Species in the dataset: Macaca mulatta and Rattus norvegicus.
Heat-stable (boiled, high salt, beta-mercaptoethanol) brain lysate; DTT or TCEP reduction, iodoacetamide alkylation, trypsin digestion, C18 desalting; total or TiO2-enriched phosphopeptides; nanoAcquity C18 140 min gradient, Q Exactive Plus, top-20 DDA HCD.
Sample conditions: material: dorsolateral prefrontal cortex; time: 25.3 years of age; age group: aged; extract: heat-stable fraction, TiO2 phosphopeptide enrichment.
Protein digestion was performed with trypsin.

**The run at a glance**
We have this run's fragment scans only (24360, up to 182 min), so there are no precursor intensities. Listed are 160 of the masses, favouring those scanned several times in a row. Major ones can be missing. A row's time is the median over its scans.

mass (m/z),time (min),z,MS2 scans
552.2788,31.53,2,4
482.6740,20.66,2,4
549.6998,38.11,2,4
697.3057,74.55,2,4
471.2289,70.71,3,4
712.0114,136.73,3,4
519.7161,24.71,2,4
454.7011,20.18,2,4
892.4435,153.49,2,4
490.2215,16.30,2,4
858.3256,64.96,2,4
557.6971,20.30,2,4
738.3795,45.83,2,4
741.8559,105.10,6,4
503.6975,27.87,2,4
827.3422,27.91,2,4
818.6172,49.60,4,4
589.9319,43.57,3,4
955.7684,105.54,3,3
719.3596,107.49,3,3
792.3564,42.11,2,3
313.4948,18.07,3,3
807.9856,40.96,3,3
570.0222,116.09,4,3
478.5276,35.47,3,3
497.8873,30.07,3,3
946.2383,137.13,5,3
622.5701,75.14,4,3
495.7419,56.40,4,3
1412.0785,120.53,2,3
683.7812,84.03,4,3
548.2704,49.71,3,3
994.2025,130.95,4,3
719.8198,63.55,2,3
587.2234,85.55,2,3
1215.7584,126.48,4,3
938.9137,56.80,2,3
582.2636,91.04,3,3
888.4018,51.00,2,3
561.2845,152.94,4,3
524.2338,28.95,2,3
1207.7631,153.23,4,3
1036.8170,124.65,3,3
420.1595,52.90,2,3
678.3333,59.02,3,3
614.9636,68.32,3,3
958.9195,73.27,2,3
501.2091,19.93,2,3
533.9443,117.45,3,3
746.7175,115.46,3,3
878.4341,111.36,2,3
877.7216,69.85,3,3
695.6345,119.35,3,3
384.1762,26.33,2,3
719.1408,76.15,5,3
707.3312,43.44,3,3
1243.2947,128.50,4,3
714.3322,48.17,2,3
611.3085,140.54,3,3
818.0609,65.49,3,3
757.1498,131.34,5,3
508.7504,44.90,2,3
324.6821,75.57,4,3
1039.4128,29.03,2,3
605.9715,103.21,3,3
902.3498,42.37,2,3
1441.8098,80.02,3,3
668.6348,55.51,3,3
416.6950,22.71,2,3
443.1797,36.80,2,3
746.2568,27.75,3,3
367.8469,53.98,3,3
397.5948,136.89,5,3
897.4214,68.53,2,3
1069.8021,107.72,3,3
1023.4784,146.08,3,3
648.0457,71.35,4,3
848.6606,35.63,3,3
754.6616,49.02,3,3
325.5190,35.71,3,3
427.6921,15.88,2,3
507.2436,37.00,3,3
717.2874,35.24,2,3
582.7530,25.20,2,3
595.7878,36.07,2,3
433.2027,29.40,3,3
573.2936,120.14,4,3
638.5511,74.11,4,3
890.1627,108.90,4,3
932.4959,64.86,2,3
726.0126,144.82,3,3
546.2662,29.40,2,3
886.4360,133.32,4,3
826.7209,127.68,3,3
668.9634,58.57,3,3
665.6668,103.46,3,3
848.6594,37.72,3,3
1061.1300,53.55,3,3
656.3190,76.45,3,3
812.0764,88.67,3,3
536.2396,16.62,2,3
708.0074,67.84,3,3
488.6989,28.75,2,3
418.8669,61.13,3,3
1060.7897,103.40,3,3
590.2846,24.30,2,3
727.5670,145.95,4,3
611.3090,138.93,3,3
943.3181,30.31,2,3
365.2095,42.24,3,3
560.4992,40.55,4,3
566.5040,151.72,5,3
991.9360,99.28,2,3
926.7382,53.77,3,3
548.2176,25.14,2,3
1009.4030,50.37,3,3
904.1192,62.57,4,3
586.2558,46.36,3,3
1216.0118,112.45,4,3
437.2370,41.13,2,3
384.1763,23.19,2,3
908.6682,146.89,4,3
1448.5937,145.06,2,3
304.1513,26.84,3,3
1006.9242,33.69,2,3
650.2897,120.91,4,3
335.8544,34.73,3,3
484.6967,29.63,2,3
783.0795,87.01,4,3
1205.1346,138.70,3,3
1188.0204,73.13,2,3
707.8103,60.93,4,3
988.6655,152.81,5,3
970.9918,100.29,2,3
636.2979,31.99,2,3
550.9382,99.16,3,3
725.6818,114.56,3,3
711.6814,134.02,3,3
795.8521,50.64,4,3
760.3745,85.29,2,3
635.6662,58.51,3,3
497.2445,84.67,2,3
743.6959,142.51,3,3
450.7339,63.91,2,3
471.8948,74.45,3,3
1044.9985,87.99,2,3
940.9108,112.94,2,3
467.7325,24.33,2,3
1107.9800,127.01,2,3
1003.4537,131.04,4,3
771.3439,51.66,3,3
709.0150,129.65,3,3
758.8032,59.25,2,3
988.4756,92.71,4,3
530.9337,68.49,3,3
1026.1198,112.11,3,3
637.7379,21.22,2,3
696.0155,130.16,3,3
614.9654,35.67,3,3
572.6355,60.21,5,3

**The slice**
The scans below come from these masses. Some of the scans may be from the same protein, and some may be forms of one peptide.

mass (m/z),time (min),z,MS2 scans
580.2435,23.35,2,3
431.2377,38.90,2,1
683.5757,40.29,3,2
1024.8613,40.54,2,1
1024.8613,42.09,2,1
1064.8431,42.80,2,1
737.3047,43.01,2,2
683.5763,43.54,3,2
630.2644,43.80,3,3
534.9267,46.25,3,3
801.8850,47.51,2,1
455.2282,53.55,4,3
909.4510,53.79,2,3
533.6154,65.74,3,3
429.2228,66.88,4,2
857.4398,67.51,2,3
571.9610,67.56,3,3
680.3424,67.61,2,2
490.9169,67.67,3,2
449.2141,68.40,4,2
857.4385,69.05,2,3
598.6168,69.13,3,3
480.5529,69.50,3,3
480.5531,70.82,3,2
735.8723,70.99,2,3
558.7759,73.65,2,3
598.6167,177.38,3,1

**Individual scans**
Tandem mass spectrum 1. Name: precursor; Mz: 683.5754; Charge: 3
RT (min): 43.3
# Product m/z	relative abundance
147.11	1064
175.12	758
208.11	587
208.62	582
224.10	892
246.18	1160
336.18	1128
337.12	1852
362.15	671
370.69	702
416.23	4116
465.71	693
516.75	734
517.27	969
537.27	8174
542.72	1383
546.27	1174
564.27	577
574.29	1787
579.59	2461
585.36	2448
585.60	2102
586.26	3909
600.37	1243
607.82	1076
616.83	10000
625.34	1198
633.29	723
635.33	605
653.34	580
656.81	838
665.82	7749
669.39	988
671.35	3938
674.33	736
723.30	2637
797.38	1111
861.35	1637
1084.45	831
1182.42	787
Peptide matches:
1. SGDRSGYS[+79.9663]S[+79.9663]PGS[+79.9663]PGTPGSR, 80%
Peak identities:
y1 175.12
y4^2 208.62
y7^2 336.18
y8-H3PO4^2 370.69
y4 416.23
y5 517.27
y6 574.29
y7-H2O 653.34
y7 671.35
b7 723.30
y9-H3PO4 797.38

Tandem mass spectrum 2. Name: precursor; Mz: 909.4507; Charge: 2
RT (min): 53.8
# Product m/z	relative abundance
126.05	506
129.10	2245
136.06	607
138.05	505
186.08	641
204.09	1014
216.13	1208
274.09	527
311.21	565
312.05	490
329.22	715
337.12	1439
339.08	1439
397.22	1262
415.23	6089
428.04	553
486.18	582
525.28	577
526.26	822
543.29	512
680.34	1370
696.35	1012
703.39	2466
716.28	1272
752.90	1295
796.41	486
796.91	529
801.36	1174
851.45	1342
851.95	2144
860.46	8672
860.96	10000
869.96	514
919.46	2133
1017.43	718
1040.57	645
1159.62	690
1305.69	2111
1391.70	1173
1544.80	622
Peptide matches:
1. SKIGS[+79.9663]TENLKHQPGGGK, 50%
2. SKIGST[+79.9663]ENLKHQPGGGK, 40%
Peak identities (first sequence):
y1-H2O 129.10
b2 216.13
b3-H2O 311.21
b3 329.22
y5 415.23
y6-NH3 526.26
y6 543.29
y7 680.34
y14-H3PO4^2 696.35
y15-H3PO4^2 752.90
precursor-H3PO4^2 860.46
precursor-H3PO4^2 13C 860.96
b10-H3PO4 1040.57
b12-H3PO4 1305.69
y14-H3PO4 1391.70

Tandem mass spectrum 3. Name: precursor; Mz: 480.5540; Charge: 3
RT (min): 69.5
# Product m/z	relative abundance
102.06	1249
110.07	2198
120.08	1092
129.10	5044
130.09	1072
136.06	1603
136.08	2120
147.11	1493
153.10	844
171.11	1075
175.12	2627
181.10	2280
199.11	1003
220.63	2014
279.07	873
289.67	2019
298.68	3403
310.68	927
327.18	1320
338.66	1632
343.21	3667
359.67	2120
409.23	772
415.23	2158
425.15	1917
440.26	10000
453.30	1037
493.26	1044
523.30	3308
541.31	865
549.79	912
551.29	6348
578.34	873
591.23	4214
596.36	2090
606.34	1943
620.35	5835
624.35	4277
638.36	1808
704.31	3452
Peptide matches:
1. SRT[+79.9663]PSLPT[+79.9663]PPAR, 40%
2. S[+79.9663]RTPSLPT[+79.9663]PPAR, 40%
3. SRT[+79.9663]PS[+79.9663]LPTPPAR, 10%
4. S[+79.9663]RTPS[+79.9663]LPTPPAR, 5%
Peak identities (first sequence):
y1 175.12
y4^2 220.63
internal T[+79.9663]P 279.07
y6-H3PO4^2 310.68
b3-H3PO4 327.18
y3 343.21
y6^2 359.67
b3 425.15
y4 440.26
y5-H3PO4 523.30
b5-H2O 591.23
y6-H3PO4 620.35
b6-H3PO4 624.35
b6-H2O 704.31

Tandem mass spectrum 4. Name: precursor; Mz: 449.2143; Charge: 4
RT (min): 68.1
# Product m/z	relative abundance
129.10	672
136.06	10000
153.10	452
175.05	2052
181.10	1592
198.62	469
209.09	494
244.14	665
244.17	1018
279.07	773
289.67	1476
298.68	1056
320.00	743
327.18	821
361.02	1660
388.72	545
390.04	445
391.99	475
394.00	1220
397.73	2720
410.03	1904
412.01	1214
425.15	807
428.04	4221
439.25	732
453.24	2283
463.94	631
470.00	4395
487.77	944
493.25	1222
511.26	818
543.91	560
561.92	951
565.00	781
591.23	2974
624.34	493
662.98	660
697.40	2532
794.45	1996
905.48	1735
Peptide matches:
1. SRT[+79.9663]PSLPT[+79.9663]PPAREPK, 90%
2. S[+79.9663]RTPSLPT[+79.9663]PPAREPK, 5%
Peak identities (first sequence):
y1-H2O 129.10
b2 244.14
y2 244.17
b3-H3PO4 327.18
y7-H2O^2 388.72
y7^2 397.73
b3 425.15
y8-H3PO4^2 439.25
y9-H3PO4^2 487.77
b5-H3PO4 511.26
b5-H2O 591.23
b6-H3PO4 624.34
y6 697.40
y7 794.45

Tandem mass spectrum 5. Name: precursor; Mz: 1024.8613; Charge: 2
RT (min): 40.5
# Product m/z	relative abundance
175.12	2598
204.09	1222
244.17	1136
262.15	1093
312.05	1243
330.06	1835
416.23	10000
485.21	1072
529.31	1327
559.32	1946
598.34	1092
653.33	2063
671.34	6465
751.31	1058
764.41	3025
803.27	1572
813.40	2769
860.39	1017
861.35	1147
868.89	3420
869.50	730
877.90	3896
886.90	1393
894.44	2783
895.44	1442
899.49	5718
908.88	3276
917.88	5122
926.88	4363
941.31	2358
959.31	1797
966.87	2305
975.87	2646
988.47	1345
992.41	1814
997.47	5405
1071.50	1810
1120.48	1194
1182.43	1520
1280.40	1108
Peptide matches:
1. SGDRS[+79.9663]GYSS[+79.9663]PGS[+79.9663]PGTPGSR, 40%
2. S[+79.9663]GDRSGYSS[+79.9663]PGS[+79.9663]PGTPGSR, 20%
3. SGDRSGY[+79.9663]SS[+79.9663]PGS[+79.9663]PGTPGSR, 5%
4. SGDRS[+79.9663]GYSS[+79.9663]PGSPGT[+79.9663]PGSR, 5%
Peak identities (first sequence):
y1 175.12
y2 262.15
y4 416.23
b5-H3PO4 485.21
y7-H2O 653.33
y7 671.34
b7 803.27
y10-H3PO4 894.44
b9-H3PO4 959.31
precursor-H3PO4^2 975.87
y10 992.41
b12-H3PO4 1280.40

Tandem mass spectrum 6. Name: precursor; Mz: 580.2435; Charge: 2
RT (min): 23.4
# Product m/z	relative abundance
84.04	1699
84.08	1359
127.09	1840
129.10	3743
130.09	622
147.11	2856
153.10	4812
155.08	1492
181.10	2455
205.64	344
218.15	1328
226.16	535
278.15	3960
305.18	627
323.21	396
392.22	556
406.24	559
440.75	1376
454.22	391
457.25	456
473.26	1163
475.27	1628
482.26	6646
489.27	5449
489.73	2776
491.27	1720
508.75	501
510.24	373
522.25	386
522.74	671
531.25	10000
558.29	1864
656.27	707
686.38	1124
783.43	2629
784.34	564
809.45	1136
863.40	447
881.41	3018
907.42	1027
Peptide matches:
1. T[+79.9663]PPKS[+79.9663]PSSAK, 98%
Peak identities:
imm K-NH3 84.08
y1-H2O 129.10
y1-NH3 130.09
y1 147.11
b2-H3PO4 181.10
y2 218.15
internal PK 226.16
b3-H3PO4 278.15
y3 305.18
internal PPK 323.21
b4-H3PO4 406.24
y9-H3PO4^2 440.75
y5 489.27
y9^2 489.73
precursor-H3PO4^2 531.25
y6-H3PO4 558.29
y6 656.27
y7-H3PO4 686.38
y8-H3PO4 783.43
y8-H2O 863.40
y8 881.41

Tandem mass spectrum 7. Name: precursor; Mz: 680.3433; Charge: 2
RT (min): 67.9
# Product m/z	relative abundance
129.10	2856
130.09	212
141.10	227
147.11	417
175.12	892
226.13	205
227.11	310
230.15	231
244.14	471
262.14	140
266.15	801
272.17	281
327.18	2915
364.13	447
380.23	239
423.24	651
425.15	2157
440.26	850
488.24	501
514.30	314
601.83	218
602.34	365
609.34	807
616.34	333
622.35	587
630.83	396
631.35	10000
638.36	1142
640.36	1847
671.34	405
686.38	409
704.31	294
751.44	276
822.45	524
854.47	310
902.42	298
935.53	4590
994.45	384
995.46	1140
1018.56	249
Peptide matches:
1. SRT[+79.9663]PSLPTPPAR, 99%
Peak identities:
y1 175.12
b2-H2O 226.13
b2-NH3 227.11
b2 244.14
internal PPA 266.15
b3-H3PO4 327.18
y4-NH3 423.24
b3 425.15
y4 440.26
precursor-H3PO4^2 631.35
y6 638.36
precursor-H2O^2 671.34
b6-H2O 704.31
y7 751.44
b8-H3PO4 822.45
b8-H2O 902.42
y9 935.53
y10-H3PO4 1018.56

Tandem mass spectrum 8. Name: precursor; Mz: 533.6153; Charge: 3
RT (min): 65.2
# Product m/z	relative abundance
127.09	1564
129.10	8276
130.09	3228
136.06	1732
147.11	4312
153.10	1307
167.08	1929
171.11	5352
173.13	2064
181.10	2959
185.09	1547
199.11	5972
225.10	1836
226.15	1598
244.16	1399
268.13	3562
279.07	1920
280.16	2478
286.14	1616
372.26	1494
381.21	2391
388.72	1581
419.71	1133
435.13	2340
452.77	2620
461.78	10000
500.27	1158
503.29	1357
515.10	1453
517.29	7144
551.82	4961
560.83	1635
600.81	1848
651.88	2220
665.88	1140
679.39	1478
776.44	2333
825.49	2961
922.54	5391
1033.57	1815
Peptide matches:
1. TPSLPT[+79.9663]PPAREPKK, 99%
Peak identities:
y1-H2O 129.10
y1-NH3 130.09
y1 147.11
internal PS-H2O 167.08
a2 171.11
b2-H2O 181.10
internal PS 185.09
b2 199.11
internal PK 226.15
b3-H2O 268.13
internal PT[+79.9663] 279.07
b3 286.14
y3 372.26
b4-H2O 381.21
y8-H2O^2 452.77
y8^2 461.78
y9-H3PO4^2 503.29
y10-H3PO4^2 551.82
y10^2 600.81
y12-H3PO4^2 651.88
internal PAREPK 679.39
y7 825.49
y8 922.54

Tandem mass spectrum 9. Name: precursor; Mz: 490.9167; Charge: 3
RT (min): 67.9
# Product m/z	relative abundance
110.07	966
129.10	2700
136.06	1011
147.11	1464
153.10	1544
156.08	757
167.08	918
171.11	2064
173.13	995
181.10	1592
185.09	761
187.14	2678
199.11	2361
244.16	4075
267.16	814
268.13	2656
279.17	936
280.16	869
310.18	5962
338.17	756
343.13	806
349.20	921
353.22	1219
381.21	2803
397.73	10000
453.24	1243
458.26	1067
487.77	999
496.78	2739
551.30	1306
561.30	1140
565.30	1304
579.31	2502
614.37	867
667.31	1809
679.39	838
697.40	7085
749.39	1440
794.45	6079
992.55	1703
Against scan 8, this peptide measures about 128.10 Da lighter. Shared peaks include scan 8's y1. Shifted by that mass, divided by the ion's charge: scan 8's y3 to 244.16 (y2 here), y7 to 697.40 (y6 here), y8 to 794.45 (y7 here), y8^2 to 397.73 (y7^2 here).
Peptide matches:
1. T[+79.9663]PSLPTPPAREPK, 70%
2. TPS[+79.9663]LPTPPAREPK, 30%
Peak identities (first sequence):
y1-H2O 129.10
y1 147.11
internal PS-H2O 167.08
internal PT-CO 171.11
b2-H3PO4 181.10
internal PS 185.09
internal PT 199.11
y2 244.16
b3-H3PO4 268.13
y6^2 349.20
b4-H3PO4 381.21
y7^2 397.73
precursor-H3PO4^3 458.26
y9-H2O^2 487.77
y9^2 496.78
b11-H3PO4^2 565.30
b6-H3PO4 579.31
y6-H2O 679.39
y6 697.40
y7 794.45
y9 992.55

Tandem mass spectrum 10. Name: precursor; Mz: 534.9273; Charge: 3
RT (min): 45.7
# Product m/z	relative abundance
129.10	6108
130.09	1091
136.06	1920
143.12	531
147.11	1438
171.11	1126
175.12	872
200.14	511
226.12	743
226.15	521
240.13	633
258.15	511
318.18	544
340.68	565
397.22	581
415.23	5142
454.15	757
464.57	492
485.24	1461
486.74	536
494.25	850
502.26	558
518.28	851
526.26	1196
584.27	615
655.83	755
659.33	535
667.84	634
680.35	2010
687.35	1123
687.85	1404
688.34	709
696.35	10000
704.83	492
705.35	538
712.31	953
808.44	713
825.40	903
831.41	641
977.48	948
Peptide matches:
1. IGS[+79.9663]TENLKHQPGGGK, 60%
2. IGST[+79.9663]ENLKHQPGGGK, 35%
Peak identities (first sequence):
y1-H2O 129.10
y1-NH3 130.09
a2 143.12
y1 147.11
b2 171.11
internal QP 226.12
b3-H3PO4 240.13
y4 318.18
y7^2 340.68
y5 415.23
precursor-H3PO4^3 502.26
y10^2 518.28
y6-NH3 526.26
b6-H3PO4 584.27
y13-H3PO4^2 667.84
y7 680.35
y14-H3PO4^2 696.35
y8 808.44

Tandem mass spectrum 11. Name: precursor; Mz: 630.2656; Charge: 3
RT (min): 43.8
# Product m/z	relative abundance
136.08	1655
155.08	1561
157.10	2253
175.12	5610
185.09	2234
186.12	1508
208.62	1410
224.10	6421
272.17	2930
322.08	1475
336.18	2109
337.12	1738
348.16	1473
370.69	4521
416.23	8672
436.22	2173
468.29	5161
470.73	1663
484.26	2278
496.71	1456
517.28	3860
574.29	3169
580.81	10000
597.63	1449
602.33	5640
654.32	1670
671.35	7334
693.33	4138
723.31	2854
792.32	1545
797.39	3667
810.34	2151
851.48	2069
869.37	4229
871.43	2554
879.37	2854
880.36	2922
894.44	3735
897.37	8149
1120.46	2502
Peptide matches:
1. SGDRSGYSSPGS[+79.9663]PGTPGSR, 99%
Peak identities:
imm Y 136.08
internal PG 155.08
internal SP-CO 157.10
y1 175.12
internal SP 185.09
y4^2 208.62
internal PGS[+79.9663] 322.08
y7^2 336.18
y8-H3PO4^2 370.69
y4 416.23
y10^2 496.71
y5 517.28
y6 574.29
y7-NH3 654.32
y7 671.35
b7 723.31
b8-H2O 792.32
y9-H3PO4 797.39
b8 810.34
a9 869.37
b9-H2O 879.37
y10-H3PO4 894.44
b9 897.37
b12-H3PO4 1120.46

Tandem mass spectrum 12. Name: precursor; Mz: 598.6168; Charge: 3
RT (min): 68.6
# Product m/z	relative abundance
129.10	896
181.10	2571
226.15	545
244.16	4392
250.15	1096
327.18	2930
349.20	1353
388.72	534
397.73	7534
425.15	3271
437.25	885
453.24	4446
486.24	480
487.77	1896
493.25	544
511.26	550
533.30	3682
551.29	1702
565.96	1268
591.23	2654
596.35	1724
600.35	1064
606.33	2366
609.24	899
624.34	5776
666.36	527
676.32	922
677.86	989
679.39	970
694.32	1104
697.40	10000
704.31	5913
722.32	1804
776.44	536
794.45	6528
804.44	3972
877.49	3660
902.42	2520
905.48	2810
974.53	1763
Same neutral mass as scan 4, in a different charge state and at about the same time. The peaks in common include scan 4's b3, y2, y6, y7 and y7^2.
Peptide matches:
1. SRT[+79.9663]PSLPT[+79.9663]PPAREPK, 55%
2. S[+79.9663]RTPSLPT[+79.9663]PPAREPK, 40%
Peak identities (first sequence):
y1-H2O 129.10
y2-H2O 226.15
y2 244.16
b3-H3PO4 327.18
y6^2 349.20
y7-H2O^2 388.72
y7^2 397.73
b3 425.15
y9-H3PO4^2 487.77
b5-H3PO4 511.26
internal PPARE 551.29
precursor-H3PO4^3 565.96
b5-H2O 591.23
y5 600.35
b5 609.24
b6-H3PO4 624.34
y6-H2O 679.39
a6 694.32
y6 697.40
b6-H2O 704.31
b6 722.32
y7-H2O 776.44
y7 794.45
y8-H3PO4 877.49
b8-H3PO4 902.42
y9-H3PO4 974.53

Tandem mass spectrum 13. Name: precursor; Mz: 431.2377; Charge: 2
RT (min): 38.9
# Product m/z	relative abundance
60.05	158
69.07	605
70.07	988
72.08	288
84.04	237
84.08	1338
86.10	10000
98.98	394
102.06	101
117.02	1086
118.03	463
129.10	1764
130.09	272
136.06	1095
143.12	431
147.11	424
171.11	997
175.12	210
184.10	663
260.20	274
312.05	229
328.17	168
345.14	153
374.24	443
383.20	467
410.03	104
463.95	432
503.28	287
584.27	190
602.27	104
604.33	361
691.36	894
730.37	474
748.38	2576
Peptide matches:
1. IGSTENLK, 99%
Peak identities:
imm S 60.05
imm E-H2O 84.04
imm K-NH3 84.08
imm L/I 86.10
imm E 102.06
y1-H2O 129.10
y1-NH3 130.09
a2 143.12
y1 147.11
b2 171.11
y2 260.20
y3 374.24
y4 503.28
b6-H2O 584.27
b6 602.27
y5 604.33
y6 691.36
y7-H2O 730.37
y7 748.38

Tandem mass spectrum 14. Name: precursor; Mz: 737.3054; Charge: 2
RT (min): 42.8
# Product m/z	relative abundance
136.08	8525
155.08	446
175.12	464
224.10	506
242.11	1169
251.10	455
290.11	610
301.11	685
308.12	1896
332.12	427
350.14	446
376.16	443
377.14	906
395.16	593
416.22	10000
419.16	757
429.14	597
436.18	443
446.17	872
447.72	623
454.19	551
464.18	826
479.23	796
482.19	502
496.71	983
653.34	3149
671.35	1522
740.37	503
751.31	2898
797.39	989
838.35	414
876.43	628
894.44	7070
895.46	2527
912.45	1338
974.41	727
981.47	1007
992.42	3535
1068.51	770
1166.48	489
Compared with scan 11, the neutral mass is about 415.18 Da lighter. Recurring here: scan 11's y1, y4 and y10^2. Moved by the same mass: scan 11's b7 to 308.12 (b3 here), b8 to 395.16 (b4 here), b9 to 482.19 (b5 here).
Peptide matches:
1. SGYSSPGSPGT[+79.9663]PGSR, 90%
2. SGYSSPGS[+79.9663]PGTPGSR, 10%
Peak identities (first sequence):
imm Y 136.08
internal PG 155.08
y1 175.12
internal SPG-H2O 224.10
internal SPG 242.11
internal YS 251.10
b3-H2O 290.11
b3 308.12
y7^2 376.16
b4-H2O 377.14
b4 395.16
y4 416.22
y10-H3PO4^2 447.72
a5 454.19
b5-H2O 464.18
b5 482.19
y10^2 496.71
y7-H3PO4 653.34
y8-H3PO4 740.37
y7 751.31
y9-H3PO4 797.39
y8 838.35
y10-H3PO4 894.44
y10-H2O 974.41
y11-H3PO4 981.47
y10 992.42
y12-H3PO4 1068.51
y12 1166.48

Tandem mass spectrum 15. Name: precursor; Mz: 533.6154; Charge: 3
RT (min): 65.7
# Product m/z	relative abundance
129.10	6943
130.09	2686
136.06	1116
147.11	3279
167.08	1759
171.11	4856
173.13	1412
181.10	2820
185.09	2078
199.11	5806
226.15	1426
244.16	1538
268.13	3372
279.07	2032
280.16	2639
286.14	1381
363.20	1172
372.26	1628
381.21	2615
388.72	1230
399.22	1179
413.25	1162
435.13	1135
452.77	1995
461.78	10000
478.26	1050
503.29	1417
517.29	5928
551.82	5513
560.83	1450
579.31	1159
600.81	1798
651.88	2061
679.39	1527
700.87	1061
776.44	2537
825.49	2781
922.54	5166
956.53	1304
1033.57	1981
Same precursor as scan 8. The peaks in common include that scan's b2, b3, y1, y3, y7, y8, y8^2 and y10^2.
Peptide matches:
1. TPSLPT[+79.9663]PPAREPKK, 98%
Peak identities:
y1-H2O 129.10
y1-NH3 130.09
y1 147.11
internal PS-H2O 167.08
a2 171.11
b2-H2O 181.10
internal PS 185.09
b2 199.11
internal PK 226.15
b3-H2O 268.13
internal PT[+79.9663] 279.07
b3 286.14
y3 372.26
b4-H2O 381.21
b4 399.22
y7^2 413.25
y8-H2O^2 452.77
y8^2 461.78
b5-H2O 478.26
y9-H3PO4^2 503.29
y10-H3PO4^2 551.82
b6-H3PO4 579.31
y10^2 600.81
y12-H3PO4^2 651.88
internal PAREPK 679.39
y12^2 700.87
y7 825.49
y8 922.54

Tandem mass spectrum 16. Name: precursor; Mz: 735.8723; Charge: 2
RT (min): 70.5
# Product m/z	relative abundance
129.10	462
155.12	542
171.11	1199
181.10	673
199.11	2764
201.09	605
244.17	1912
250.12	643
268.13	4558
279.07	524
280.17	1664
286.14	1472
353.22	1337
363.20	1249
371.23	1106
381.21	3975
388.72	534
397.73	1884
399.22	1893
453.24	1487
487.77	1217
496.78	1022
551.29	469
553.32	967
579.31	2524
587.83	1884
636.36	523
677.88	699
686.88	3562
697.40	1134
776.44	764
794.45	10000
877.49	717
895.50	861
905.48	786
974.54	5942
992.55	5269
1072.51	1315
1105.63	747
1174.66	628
Against scan 8, the neutral mass is about 128.09 Da lighter. The peaks in common include scan 8's b2 and b3. Shifted by that mass, divided by the ion's charge: that scan's y3 to 244.17 (y2 here), y7 to 697.40 (y6 here), y8 to 794.45 (y7 here), y8^2 to 397.73 (y7^2 here).
Peptide matches:
1. TPSLPT[+79.9663]PPAREPK, 60%
2. TPS[+79.9663]LPTPPAREPK, 40%
Peak identities (first sequence):
y1-H2O 129.10
a2 171.11
b2-H2O 181.10
b2 199.11
y2 244.17
b3-H2O 268.13
internal PT[+79.9663] 279.07
b3 286.14
a4 371.23
b4-H2O 381.21
y7-H2O^2 388.72
y7^2 397.73
b4 399.22
y9-H3PO4^2 487.77
internal PPARE 551.29
b6-H3PO4 579.31
y11-H3PO4^2 587.83
y12-H3PO4^2 636.36
precursor-H3PO4^2 686.88
y6 697.40
y7-H2O 776.44
y7 794.45
y8-H3PO4 877.49
y9-H3PO4 974.54
y9 1072.51
y11-H3PO4 1174.66

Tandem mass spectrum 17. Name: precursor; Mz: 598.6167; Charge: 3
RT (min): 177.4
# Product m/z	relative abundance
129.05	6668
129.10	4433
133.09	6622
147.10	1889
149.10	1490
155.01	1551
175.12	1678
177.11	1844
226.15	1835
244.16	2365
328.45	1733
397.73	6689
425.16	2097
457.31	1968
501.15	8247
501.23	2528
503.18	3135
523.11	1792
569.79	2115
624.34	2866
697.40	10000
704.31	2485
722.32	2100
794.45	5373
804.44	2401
Peptide matches:
1. SRT[+79.9663]PSLPT[+79.9663]PPAREPK, 40%
2. S[+79.9663]RTPSLPT[+79.9663]PPAREPK, 35%
3. SRTPS[+79.9663]LPT[+79.9663]PPAREPK, 10%
Peak identities (first sequence):
y1-H2O 129.10
y2-H2O 226.15
y2 244.16
y7^2 397.73
b3 425.16
b6-H3PO4 624.34
y6 697.40
b6-H2O 704.31
b6 722.32
y7 794.45

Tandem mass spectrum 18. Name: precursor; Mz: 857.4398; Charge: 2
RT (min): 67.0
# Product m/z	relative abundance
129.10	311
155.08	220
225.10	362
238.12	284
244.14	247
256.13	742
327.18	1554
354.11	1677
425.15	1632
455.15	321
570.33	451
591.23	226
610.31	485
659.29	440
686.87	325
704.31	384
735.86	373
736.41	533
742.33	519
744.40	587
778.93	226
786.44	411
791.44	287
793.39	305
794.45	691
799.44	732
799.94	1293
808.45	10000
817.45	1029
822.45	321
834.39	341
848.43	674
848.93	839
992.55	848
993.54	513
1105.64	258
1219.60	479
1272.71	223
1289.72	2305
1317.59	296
Relative to scan 7, this peptide measures about 354.19 Da heavier. Shared peaks include scan 7's b3. Moved by the same mass: that scan's y4 to 794.45 (y7 here), y6 to 992.55 (y9 here), y7 to 1105.64 (y10 here), y9 to 1289.72 (y12 here).
Peptide matches:
1. SRT[+79.9663]PSLPTPPAREPK, 60%
2. S[+79.9663]RTPSLPTPPAREPK, 30%
Peak identities (first sequence):
b3-H3PO4 327.18
b3 425.15
b5-H2O 591.23
b13-H3PO4^2 686.87
b6-H2O 704.31
b13^2 735.86
y7 794.45
precursor-H3PO4^2 808.45
b8-H3PO4 822.45
precursor-H2O^2 848.43
precursor-NH3^2 848.93
y9 992.55
y10 1105.64
y12-NH3 1272.71
y12 1289.72

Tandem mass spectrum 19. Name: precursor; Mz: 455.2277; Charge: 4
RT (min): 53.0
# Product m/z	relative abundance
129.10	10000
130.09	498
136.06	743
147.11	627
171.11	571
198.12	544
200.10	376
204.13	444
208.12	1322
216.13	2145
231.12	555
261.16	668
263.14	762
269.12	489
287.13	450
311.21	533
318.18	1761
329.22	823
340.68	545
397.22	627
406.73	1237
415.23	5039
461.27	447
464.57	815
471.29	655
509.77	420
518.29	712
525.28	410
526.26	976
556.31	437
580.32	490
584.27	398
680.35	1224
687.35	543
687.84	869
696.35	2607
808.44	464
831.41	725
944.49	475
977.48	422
Peptide matches:
1. SKIGS[+79.9663]TENLKHQPGGGK, 60%
2. SKIGST[+79.9663]ENLKHQPGGGK, 35%
Peak identities (first sequence):
y1-H2O 129.10
y1-NH3 130.09
y1 147.11
internal IG 171.11
b2-H2O 198.12
y2 204.13
y5^2 208.12
b2 216.13
y3 261.16
internal PGGG 269.12
b3-H2O 311.21
y4 318.18
b3 329.22
y7^2 340.68
y5 415.23
y9^2 461.27
y10-NH3^2 509.77
y10^2 518.29
y6-NH3 526.26
b6-H3PO4 556.31
y7 680.35
y14-H3PO4^2 696.35
y8 808.44

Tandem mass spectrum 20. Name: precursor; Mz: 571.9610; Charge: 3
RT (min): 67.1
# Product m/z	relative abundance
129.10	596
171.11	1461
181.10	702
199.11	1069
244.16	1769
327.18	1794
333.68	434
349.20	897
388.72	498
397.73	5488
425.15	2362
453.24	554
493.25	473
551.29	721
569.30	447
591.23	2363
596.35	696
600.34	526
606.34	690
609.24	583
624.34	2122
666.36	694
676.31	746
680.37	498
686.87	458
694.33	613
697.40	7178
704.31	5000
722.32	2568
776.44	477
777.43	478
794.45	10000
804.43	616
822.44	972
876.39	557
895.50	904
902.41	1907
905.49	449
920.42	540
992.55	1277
Against scan 4, the neutral mass is about 79.97 Da lighter. Recurring here: that scan's b3, y2, y6, y7 and y7^2.
Peptide matches:
1. S[+79.9663]RTPSLPTPPAREPK, 65%
2. SRT[+79.9663]PSLPTPPAREPK, 30%
Peak identities (first sequence):
y1-H2O 129.10
internal TP-CO 171.11
internal TP-H2O 181.10
internal TP 199.11
y2 244.16
b3-H3PO4 327.18
y6^2 349.20
y7-H2O^2 388.72
y7^2 397.73
b3 425.15
internal PPARE 551.29
b5-H2O 591.23
y5 600.34
b5 609.24
b6-H3PO4 624.34
y6-NH3 680.37
b13-H3PO4^2 686.87
a6 694.33
y6 697.40
b6-H2O 704.31
b6 722.32
y7-H2O 776.44
y7-NH3 777.43
y7 794.45
b8-H3PO4 822.44
y8 895.50
b8-H2O 902.41
b8 920.42
y9 992.55

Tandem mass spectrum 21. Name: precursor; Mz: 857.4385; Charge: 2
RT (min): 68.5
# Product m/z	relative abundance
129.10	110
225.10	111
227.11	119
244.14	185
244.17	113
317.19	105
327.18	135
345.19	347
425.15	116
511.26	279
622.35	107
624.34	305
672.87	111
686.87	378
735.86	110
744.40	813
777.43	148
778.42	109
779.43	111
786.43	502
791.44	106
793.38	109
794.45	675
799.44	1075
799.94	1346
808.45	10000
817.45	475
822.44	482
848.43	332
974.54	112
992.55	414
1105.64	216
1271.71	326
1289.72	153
Compared with scan 4, the neutral mass is about 79.97 Da lighter. Shared peaks include scan 4's b2, b3, y2 and y7.
Peptide matches:
1. SRT[+79.9663]PSLPTPPAREPK, 95%
Peak identities:
y1-H2O 129.10
b2-NH3 227.11
b2 244.14
y2 244.17
b3-H3PO4 327.18
b3 425.15
b5-H3PO4 511.26
b12-H3PO4^2 622.35
b6-H3PO4 624.34
b13-H3PO4^2 686.87
y7-NH3 777.43
y7 794.45
precursor-H3PO4^2 808.45
b8-H3PO4 822.44
precursor-H2O^2 848.43
y9-H2O 974.54
y9 992.55
y10 1105.64
y12-H2O 1271.71
y12 1289.72

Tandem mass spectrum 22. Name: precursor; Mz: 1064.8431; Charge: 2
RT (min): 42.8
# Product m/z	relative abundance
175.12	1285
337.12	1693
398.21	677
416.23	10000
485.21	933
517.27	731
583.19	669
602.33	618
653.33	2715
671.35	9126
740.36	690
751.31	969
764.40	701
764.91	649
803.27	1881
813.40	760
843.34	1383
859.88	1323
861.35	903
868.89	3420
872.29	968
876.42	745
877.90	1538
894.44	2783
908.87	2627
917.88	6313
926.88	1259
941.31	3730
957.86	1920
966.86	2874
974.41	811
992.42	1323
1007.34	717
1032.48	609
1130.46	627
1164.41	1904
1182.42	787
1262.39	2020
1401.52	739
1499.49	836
Compared with scan 11, the neutral mass is about 239.90 Da heavier. Shared peaks include that scan's y1, y4, y5 and y7.
Peptide matches:
1. SGDRS[+79.9663]GYS[+79.9663]S[+79.9663]PGS[+79.9663]PGTPGSR, 60%
2. S[+79.9663]GDRSGYS[+79.9663]S[+79.9663]PGS[+79.9663]PGTPGSR, 25%
Peak identities (first sequence):
y1 175.12
y4-H2O 398.21
y4 416.23
b5-H3PO4 485.21
y5 517.27
b5 583.19
y7-H2O 653.33
y7 671.35
y8-H3PO4 740.36
b7 803.27
b8-H3PO4 872.29
y10-H3PO4 894.44
y10-H2O 974.41
y10 992.42

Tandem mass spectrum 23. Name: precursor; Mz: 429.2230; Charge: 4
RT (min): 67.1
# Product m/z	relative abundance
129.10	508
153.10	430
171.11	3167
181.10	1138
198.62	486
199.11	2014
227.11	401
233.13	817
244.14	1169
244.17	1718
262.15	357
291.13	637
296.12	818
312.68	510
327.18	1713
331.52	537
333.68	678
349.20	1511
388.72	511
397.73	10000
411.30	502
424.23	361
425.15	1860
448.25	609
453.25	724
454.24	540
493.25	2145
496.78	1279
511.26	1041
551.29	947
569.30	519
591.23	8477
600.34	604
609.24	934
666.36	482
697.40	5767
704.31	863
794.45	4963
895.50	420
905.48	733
Same neutral mass as scan 21, at another charge. The peaks in common include scan 21's b2, b3, y2 and y7.
Peptide matches:
1. SRT[+79.9663]PSLPTPPAREPK, 98%
Peak identities:
y1-H2O 129.10
internal PT-CO 171.11
internal PT-H2O 181.10
internal PT 199.11
b2-NH3 227.11
b2 244.14
y2 244.17
b5-H2O^2 296.12
b6-H3PO4^2 312.68
b3-H3PO4 327.18
y9^3 331.52
y6^2 349.20
y7-H2O^2 388.72
y7^2 397.73
b4-H3PO4 424.23
b3 425.15
y8^2 448.25
internal PARE 454.24
y9^2 496.78
b5-H3PO4 511.26
internal PPARE 551.29
b5-H2O 591.23
y5 600.34
b5 609.24
y6 697.40
b6-H2O 704.31
y7 794.45
y8 895.50

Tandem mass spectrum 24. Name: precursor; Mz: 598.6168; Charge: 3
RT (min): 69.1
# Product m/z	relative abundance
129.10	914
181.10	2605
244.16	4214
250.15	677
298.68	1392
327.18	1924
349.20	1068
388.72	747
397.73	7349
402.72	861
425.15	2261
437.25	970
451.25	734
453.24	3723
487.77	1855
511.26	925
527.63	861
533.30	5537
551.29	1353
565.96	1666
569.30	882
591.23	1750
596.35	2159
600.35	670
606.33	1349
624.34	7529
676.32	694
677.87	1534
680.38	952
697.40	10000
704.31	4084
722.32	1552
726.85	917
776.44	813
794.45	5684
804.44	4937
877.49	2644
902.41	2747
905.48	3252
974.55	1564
The same neutral mass as scan 4, at another charge. A modification may sit on another residue here, which would move the fragments between the two sites. Shared peaks include that scan's b3, y2, y6, y7 and y7^2.
Peptide matches:
1. S[+79.9663]RTPSLPT[+79.9663]PPAREPK, 65%
2. SRT[+79.9663]PSLPT[+79.9663]PPAREPK, 30%
Peak identities (first sequence):
y1-H2O 129.10
y2 244.16
b3-H3PO4 327.18
y6^2 349.20
y7-H2O^2 388.72
y7^2 397.73
b3 425.15
y9-H3PO4^2 487.77
b5-H3PO4 511.26
internal PPARE 551.29
precursor-H3PO4^3 565.96
b5-H2O 591.23
y5 600.35
b6-H3PO4 624.34
y6 697.40
b6-H2O 704.31
b6 722.32
b13-H3PO4^2 726.85
y7-H2O 776.44
y7 794.45
y8-H3PO4 877.49
b8-H3PO4 902.41
y9-H3PO4 974.55

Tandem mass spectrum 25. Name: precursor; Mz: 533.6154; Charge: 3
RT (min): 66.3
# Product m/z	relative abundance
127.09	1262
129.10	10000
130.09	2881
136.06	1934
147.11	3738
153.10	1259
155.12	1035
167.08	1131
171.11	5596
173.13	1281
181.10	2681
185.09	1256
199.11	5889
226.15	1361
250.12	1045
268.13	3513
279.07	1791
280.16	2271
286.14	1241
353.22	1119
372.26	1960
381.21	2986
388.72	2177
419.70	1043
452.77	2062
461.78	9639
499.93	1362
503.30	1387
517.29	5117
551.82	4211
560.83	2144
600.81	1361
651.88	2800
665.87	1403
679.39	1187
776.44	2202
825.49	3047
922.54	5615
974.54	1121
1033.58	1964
Same precursor as scan 15. The peaks in common include scan 15's b2, b3, y1, y3, y7, y8, y8^2 and y10^2.
Peptide matches:
1. TPSLPT[+79.9663]PPAREPKK, 99%
Peak identities:
y1-H2O 129.10
y1-NH3 130.09
y1 147.11
internal PS-H2O 167.08
a2 171.11
b2-H2O 181.10
internal PS 185.09
b2 199.11
internal PK 226.15
b3-H2O 268.13
internal PT[+79.9663] 279.07
b3 286.14
y3 372.26
b4-H2O 381.21
y8-H2O^2 452.77
y8^2 461.78
y13^3 499.93
y9-H3PO4^2 503.30
y10-H3PO4^2 551.82
y10^2 600.81
y12-H3PO4^2 651.88
internal PAREPK 679.39
y7 825.49
y8 922.54

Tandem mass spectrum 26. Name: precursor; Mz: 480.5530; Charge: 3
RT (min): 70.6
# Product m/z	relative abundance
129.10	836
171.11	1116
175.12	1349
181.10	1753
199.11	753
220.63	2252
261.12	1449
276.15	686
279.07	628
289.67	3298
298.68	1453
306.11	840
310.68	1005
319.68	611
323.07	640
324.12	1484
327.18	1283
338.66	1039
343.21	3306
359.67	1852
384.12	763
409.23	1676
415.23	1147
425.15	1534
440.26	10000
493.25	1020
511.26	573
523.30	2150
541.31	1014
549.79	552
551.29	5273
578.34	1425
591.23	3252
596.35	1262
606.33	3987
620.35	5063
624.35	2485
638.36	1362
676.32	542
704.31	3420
Relative to scan 7, this peptide measures about 79.97 Da heavier. The peaks in common include that scan's b3, y1 and y4.
Peptide matches:
1. SRT[+79.9663]PSLPT[+79.9663]PPAR, 50%
2. S[+79.9663]RTPSLPT[+79.9663]PPAR, 35%
3. SRT[+79.9663]PS[+79.9663]LPTPPAR, 5%
4. S[+79.9663]RTPS[+79.9663]LPTPPAR, 5%
Peak identities (first sequence):
y1 175.12
y4^2 220.63
internal T[+79.9663]P 279.07
y6-H3PO4^2 310.68
b3-H3PO4 327.18
y3 343.21
y6^2 359.67
b3 425.15
y4 440.26
b5-H3PO4 511.26
y5-H3PO4 523.30
b5-H2O 591.23
y6-H3PO4 620.35
b6-H3PO4 624.35
b6-H2O 704.31

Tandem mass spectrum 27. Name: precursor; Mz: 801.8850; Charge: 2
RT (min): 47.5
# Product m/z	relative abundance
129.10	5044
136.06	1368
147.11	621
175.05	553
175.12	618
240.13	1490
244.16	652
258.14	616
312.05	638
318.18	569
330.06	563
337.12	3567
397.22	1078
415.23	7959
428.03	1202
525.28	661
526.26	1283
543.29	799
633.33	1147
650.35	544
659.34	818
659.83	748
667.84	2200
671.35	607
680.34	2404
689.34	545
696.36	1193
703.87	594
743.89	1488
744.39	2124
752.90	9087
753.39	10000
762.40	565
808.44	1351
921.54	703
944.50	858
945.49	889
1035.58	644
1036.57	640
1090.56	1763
Peptide matches:
1. IGS[+79.9663]TENLKHQPGGGK, 85%
2. IGST[+79.9663]ENLKHQPGGGK, 15%
Peak identities (first sequence):
y1-H2O 129.10
y1 147.11
b3-H3PO4 240.13
y4 318.18
y5 415.23
y6-NH3 526.26
y6 543.29
y12^2 633.33
y13-H3PO4^2 667.84
y7 680.34
y14-H3PO4^2 696.36
precursor-H3PO4^2 752.90
precursor-H3PO4^2 13C 753.39
y8 808.44
y10 1035.58
b10-H3PO4 1090.56

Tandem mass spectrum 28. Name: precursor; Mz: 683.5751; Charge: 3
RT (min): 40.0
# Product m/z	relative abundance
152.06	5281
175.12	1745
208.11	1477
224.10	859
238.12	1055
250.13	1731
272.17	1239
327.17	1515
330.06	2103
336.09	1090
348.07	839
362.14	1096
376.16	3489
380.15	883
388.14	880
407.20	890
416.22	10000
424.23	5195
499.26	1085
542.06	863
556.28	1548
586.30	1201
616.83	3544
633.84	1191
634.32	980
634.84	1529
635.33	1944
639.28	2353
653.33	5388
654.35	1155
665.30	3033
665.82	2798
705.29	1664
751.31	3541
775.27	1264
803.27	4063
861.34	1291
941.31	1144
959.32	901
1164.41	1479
Peptide matches:
1. SGDRS[+79.9663]GYSS[+79.9663]PGSPGT[+79.9663]PGSR, 40%
2. S[+79.9663]GDRSGYSS[+79.9663]PGSPGT[+79.9663]PGSR, 25%
3. SGDRS[+79.9663]GYSSPGS[+79.9663]PGT[+79.9663]PGSR, 5%
Peak identities (first sequence):
y1 175.12
y5-H3PO4^2 250.13
y7-H3PO4^2 327.17
internal PGT[+79.9663] 336.09
y7^2 376.16
y4 416.22
y5-H3PO4 499.26
y6-H3PO4 556.28
y7-H3PO4 653.33
b7-H3PO4 705.29
y7 751.31
a7 775.27
b7 803.27
b9-H3PO4 959.32

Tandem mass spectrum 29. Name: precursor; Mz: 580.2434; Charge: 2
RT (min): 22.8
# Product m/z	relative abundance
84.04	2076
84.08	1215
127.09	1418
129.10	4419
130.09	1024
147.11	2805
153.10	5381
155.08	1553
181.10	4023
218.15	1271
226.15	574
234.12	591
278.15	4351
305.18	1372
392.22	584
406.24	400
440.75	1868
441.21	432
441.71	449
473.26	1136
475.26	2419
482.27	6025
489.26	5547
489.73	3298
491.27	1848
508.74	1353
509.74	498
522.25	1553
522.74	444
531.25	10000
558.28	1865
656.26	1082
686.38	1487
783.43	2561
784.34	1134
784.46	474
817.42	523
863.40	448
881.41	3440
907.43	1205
Same precursor as scan 6. The peaks in common include scan 6's y1, y2, y3, y5, y6, y8 and y9^2.
Peptide matches:
1. T[+79.9663]PPKS[+79.9663]PSSAK, 98%
Peak identities:
imm K-NH3 84.08
y1-H2O 129.10
y1-NH3 130.09
y1 147.11
b2-H3PO4 181.10
y2 218.15
internal PK 226.15
b3-H3PO4 278.15
y3 305.18
b4-H3PO4 406.24
y9-H3PO4^2 440.75
y8^2 441.21
y8^2 13C 441.71
y5 489.26
y9^2 489.73
precursor-H3PO4^2 531.25
y6-H3PO4 558.28
y6 656.26
y7-H3PO4 686.38
y8-H3PO4 783.43
y8-H2O 863.40
y8 881.41

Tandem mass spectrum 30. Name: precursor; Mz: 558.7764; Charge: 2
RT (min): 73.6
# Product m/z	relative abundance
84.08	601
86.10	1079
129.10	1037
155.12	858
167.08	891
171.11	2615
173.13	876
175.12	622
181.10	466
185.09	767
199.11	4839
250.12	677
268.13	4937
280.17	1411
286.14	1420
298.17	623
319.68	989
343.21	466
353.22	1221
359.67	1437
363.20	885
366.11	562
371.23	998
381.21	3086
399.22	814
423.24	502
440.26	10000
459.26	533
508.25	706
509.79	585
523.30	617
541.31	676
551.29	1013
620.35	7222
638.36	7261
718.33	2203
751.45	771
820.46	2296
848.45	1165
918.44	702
Relative to scan 8, the neutral mass is about 482.29 Da lighter. Shared peaks include scan 8's b2 and b3. Shifted by that mass, divided by the ion's charge: scan 8's y7 to 343.21 (y3 here), y8 to 440.26 (y4 here), y10^2 to 359.67 (y6^2 here).
Peptide matches:
1. TPSLPT[+79.9663]PPAR, 65%
2. TPS[+79.9663]LPTPPAR, 30%
Peak identities (first sequence):
imm L/I 86.10
internal PS-H2O 167.08
a2 171.11
y1 175.12
b2-H2O 181.10
internal PS 185.09
b2 199.11
b3-H2O 268.13
internal PSL-H2O 280.17
b3 286.14
internal PSL 298.17
y3 343.21
y6^2 359.67
a4 371.23
b4-H2O 381.21
b4 399.22
y4-NH3 423.24
y4 440.26
y9-H3PO4^2 459.26
y9^2 508.25
precursor-H3PO4^2 509.79
y5-H3PO4 523.30
y6-H3PO4 620.35
y6 718.33
y8-H3PO4 820.46
y8 918.44

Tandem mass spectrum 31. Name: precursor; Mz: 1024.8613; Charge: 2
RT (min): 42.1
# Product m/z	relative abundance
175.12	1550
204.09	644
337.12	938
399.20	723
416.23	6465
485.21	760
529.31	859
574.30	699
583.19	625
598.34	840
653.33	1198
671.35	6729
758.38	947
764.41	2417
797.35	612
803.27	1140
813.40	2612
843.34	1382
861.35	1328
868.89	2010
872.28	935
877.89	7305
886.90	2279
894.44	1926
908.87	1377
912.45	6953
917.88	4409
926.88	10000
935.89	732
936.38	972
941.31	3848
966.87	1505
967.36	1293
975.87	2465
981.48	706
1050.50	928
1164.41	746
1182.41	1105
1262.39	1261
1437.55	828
Relative to scan 11, the neutral mass is about 159.93 Da heavier. Shared peaks include scan 11's y1, y4, y6 and y7.
Peptide matches:
1. SGDRS[+79.9663]GYS[+79.9663]S[+79.9663]PGSPGTPGSR, 55%
2. S[+79.9663]GDRSGYS[+79.9663]S[+79.9663]PGSPGTPGSR, 30%
Peak identities (first sequence):
y1 175.12
y4-NH3 399.20
y4 416.23
b5-H3PO4 485.21
y6 574.30
b5 583.19
y7-H2O 653.33
y7 671.35
y8 758.38
b7 803.27
y10-H2O 894.44
y10 912.45
precursor-H3PO4^2 975.87
y11-H3PO4 981.48

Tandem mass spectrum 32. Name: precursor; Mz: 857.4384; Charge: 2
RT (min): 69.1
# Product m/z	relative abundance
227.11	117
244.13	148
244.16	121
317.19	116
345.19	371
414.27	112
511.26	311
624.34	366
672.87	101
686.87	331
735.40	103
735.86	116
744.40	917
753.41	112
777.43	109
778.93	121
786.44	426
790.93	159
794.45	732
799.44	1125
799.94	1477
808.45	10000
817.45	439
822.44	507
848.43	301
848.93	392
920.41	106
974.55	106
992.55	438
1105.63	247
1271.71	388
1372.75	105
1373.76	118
The same precursor as scan 21. A modification may sit on another residue here, which would move the fragments between the two sites. Recurring here: that scan's y7, y9 and y10.
Peptide matches:
1. SRTPS[+79.9663]LPTPPAREPK, 85%
Peak identities:
a3 317.19
b3 345.19
b5-H3PO4 511.26
b6-H3PO4 624.34
b13-H3PO4^2 686.87
b14-H3PO4^2 735.40
b13^2 735.86
y7-NH3 777.43
y7 794.45
precursor-H3PO4^2 808.45
b8-H3PO4 822.44
precursor-H2O^2 848.43
precursor-NH3^2 848.93
b8 920.41
y9-H2O 974.55
y9 992.55
y10 1105.63
y12-H3PO4 1271.71

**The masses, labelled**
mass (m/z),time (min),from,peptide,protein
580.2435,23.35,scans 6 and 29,T[+79.9663]PPKS[+79.9663]PSSAK,MAPT
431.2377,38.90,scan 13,IGSTENLK,MAPT
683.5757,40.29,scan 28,SGDRS[+79.9663]GYSS[+79.9663]PGSPGT[+79.9663]PGSR (only a guess),"MAPT, if the peptide is right"
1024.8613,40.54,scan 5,SGDRS[+79.9663]GYSS[+79.9663]PGS[+79.9663]PGTPGSR (only a guess),"MAPT, if the peptide is right"
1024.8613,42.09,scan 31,SGDRS[+79.9663]GYS[+79.9663]S[+79.9663]PGSPGTPGSR (site uncertain),MAPT
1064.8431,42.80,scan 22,SGDRS[+79.9663]GYS[+79.9663]S[+79.9663]PGS[+79.9663]PGTPGSR (site uncertain),MAPT
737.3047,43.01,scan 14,SGYSSPGSPGT[+79.9663]PGSR (site uncertain),MAPT
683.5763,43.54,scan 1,SGDRSGYS[+79.9663]S[+79.9663]PGS[+79.9663]PGTPGSR (uncertain),"MAPT, if the peptide is right"
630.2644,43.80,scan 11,SGDRSGYSSPGS[+79.9663]PGTPGSR,MAPT
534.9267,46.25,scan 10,IGS[+79.9663]TENLKHQPGGGK (site uncertain),MAPT
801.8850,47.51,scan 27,IGS[+79.9663]TENLKHQPGGGK (site uncertain),MAPT
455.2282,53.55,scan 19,SKIGS[+79.9663]TENLKHQPGGGK (site uncertain),MAPT
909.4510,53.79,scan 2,SKIGS[+79.9663]TENLKHQPGGGK (site uncertain),MAPT
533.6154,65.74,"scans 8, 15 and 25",TPSLPT[+79.9663]PPAREPKK,MAPT
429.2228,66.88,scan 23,SRT[+79.9663]PSLPTPPAREPK,MAPT
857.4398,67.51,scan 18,SRT[+79.9663]PSLPTPPAREPK (site uncertain),MAPT
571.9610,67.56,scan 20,S[+79.9663]RTPSLPTPPAREPK (site uncertain),MAPT
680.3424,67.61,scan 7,SRT[+79.9663]PSLPTPPAR,MAPT
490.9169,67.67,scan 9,T[+79.9663]PSLPTPPAREPK (site uncertain),MAPT
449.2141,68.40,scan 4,SRT[+79.9663]PSLPT[+79.9663]PPAREPK (site uncertain),MAPT
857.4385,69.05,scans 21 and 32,SRT[+79.9663]PSLPTPPAREPK,MAPT
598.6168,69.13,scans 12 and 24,S[+79.9663]RTPSLPT[+79.9663]PPAREPK (site uncertain),MAPT
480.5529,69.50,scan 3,SRT[+79.9663]PSLPT[+79.9663]PPAR (site uncertain),MAPT
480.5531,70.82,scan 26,SRT[+79.9663]PSLPT[+79.9663]PPAR (site uncertain),MAPT
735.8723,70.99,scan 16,TPSLPT[+79.9663]PPAREPK (site uncertain),MAPT
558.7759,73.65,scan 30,TPSLPT[+79.9663]PPAR (site uncertain),MAPT
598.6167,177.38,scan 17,SRT[+79.9663]PSLPT[+79.9663]PPAREPK (site uncertain),MAPT

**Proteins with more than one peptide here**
- Scans 2, 3, 4, 6, 7, 8, 9, 10, 11, 12, 13, 14, 15, 16, 17, 18, 19, 20, 21, 22, 23, 24, 25, 26, 27, 29, 30, 31 and 32: 11 peptides of Microtubule-associated protein tau (MAPT, P57786). These scans cover residues 209-243, 249-258 and 276-292 of its 459 residues. Scans 1, 5 and 28 may belong here too.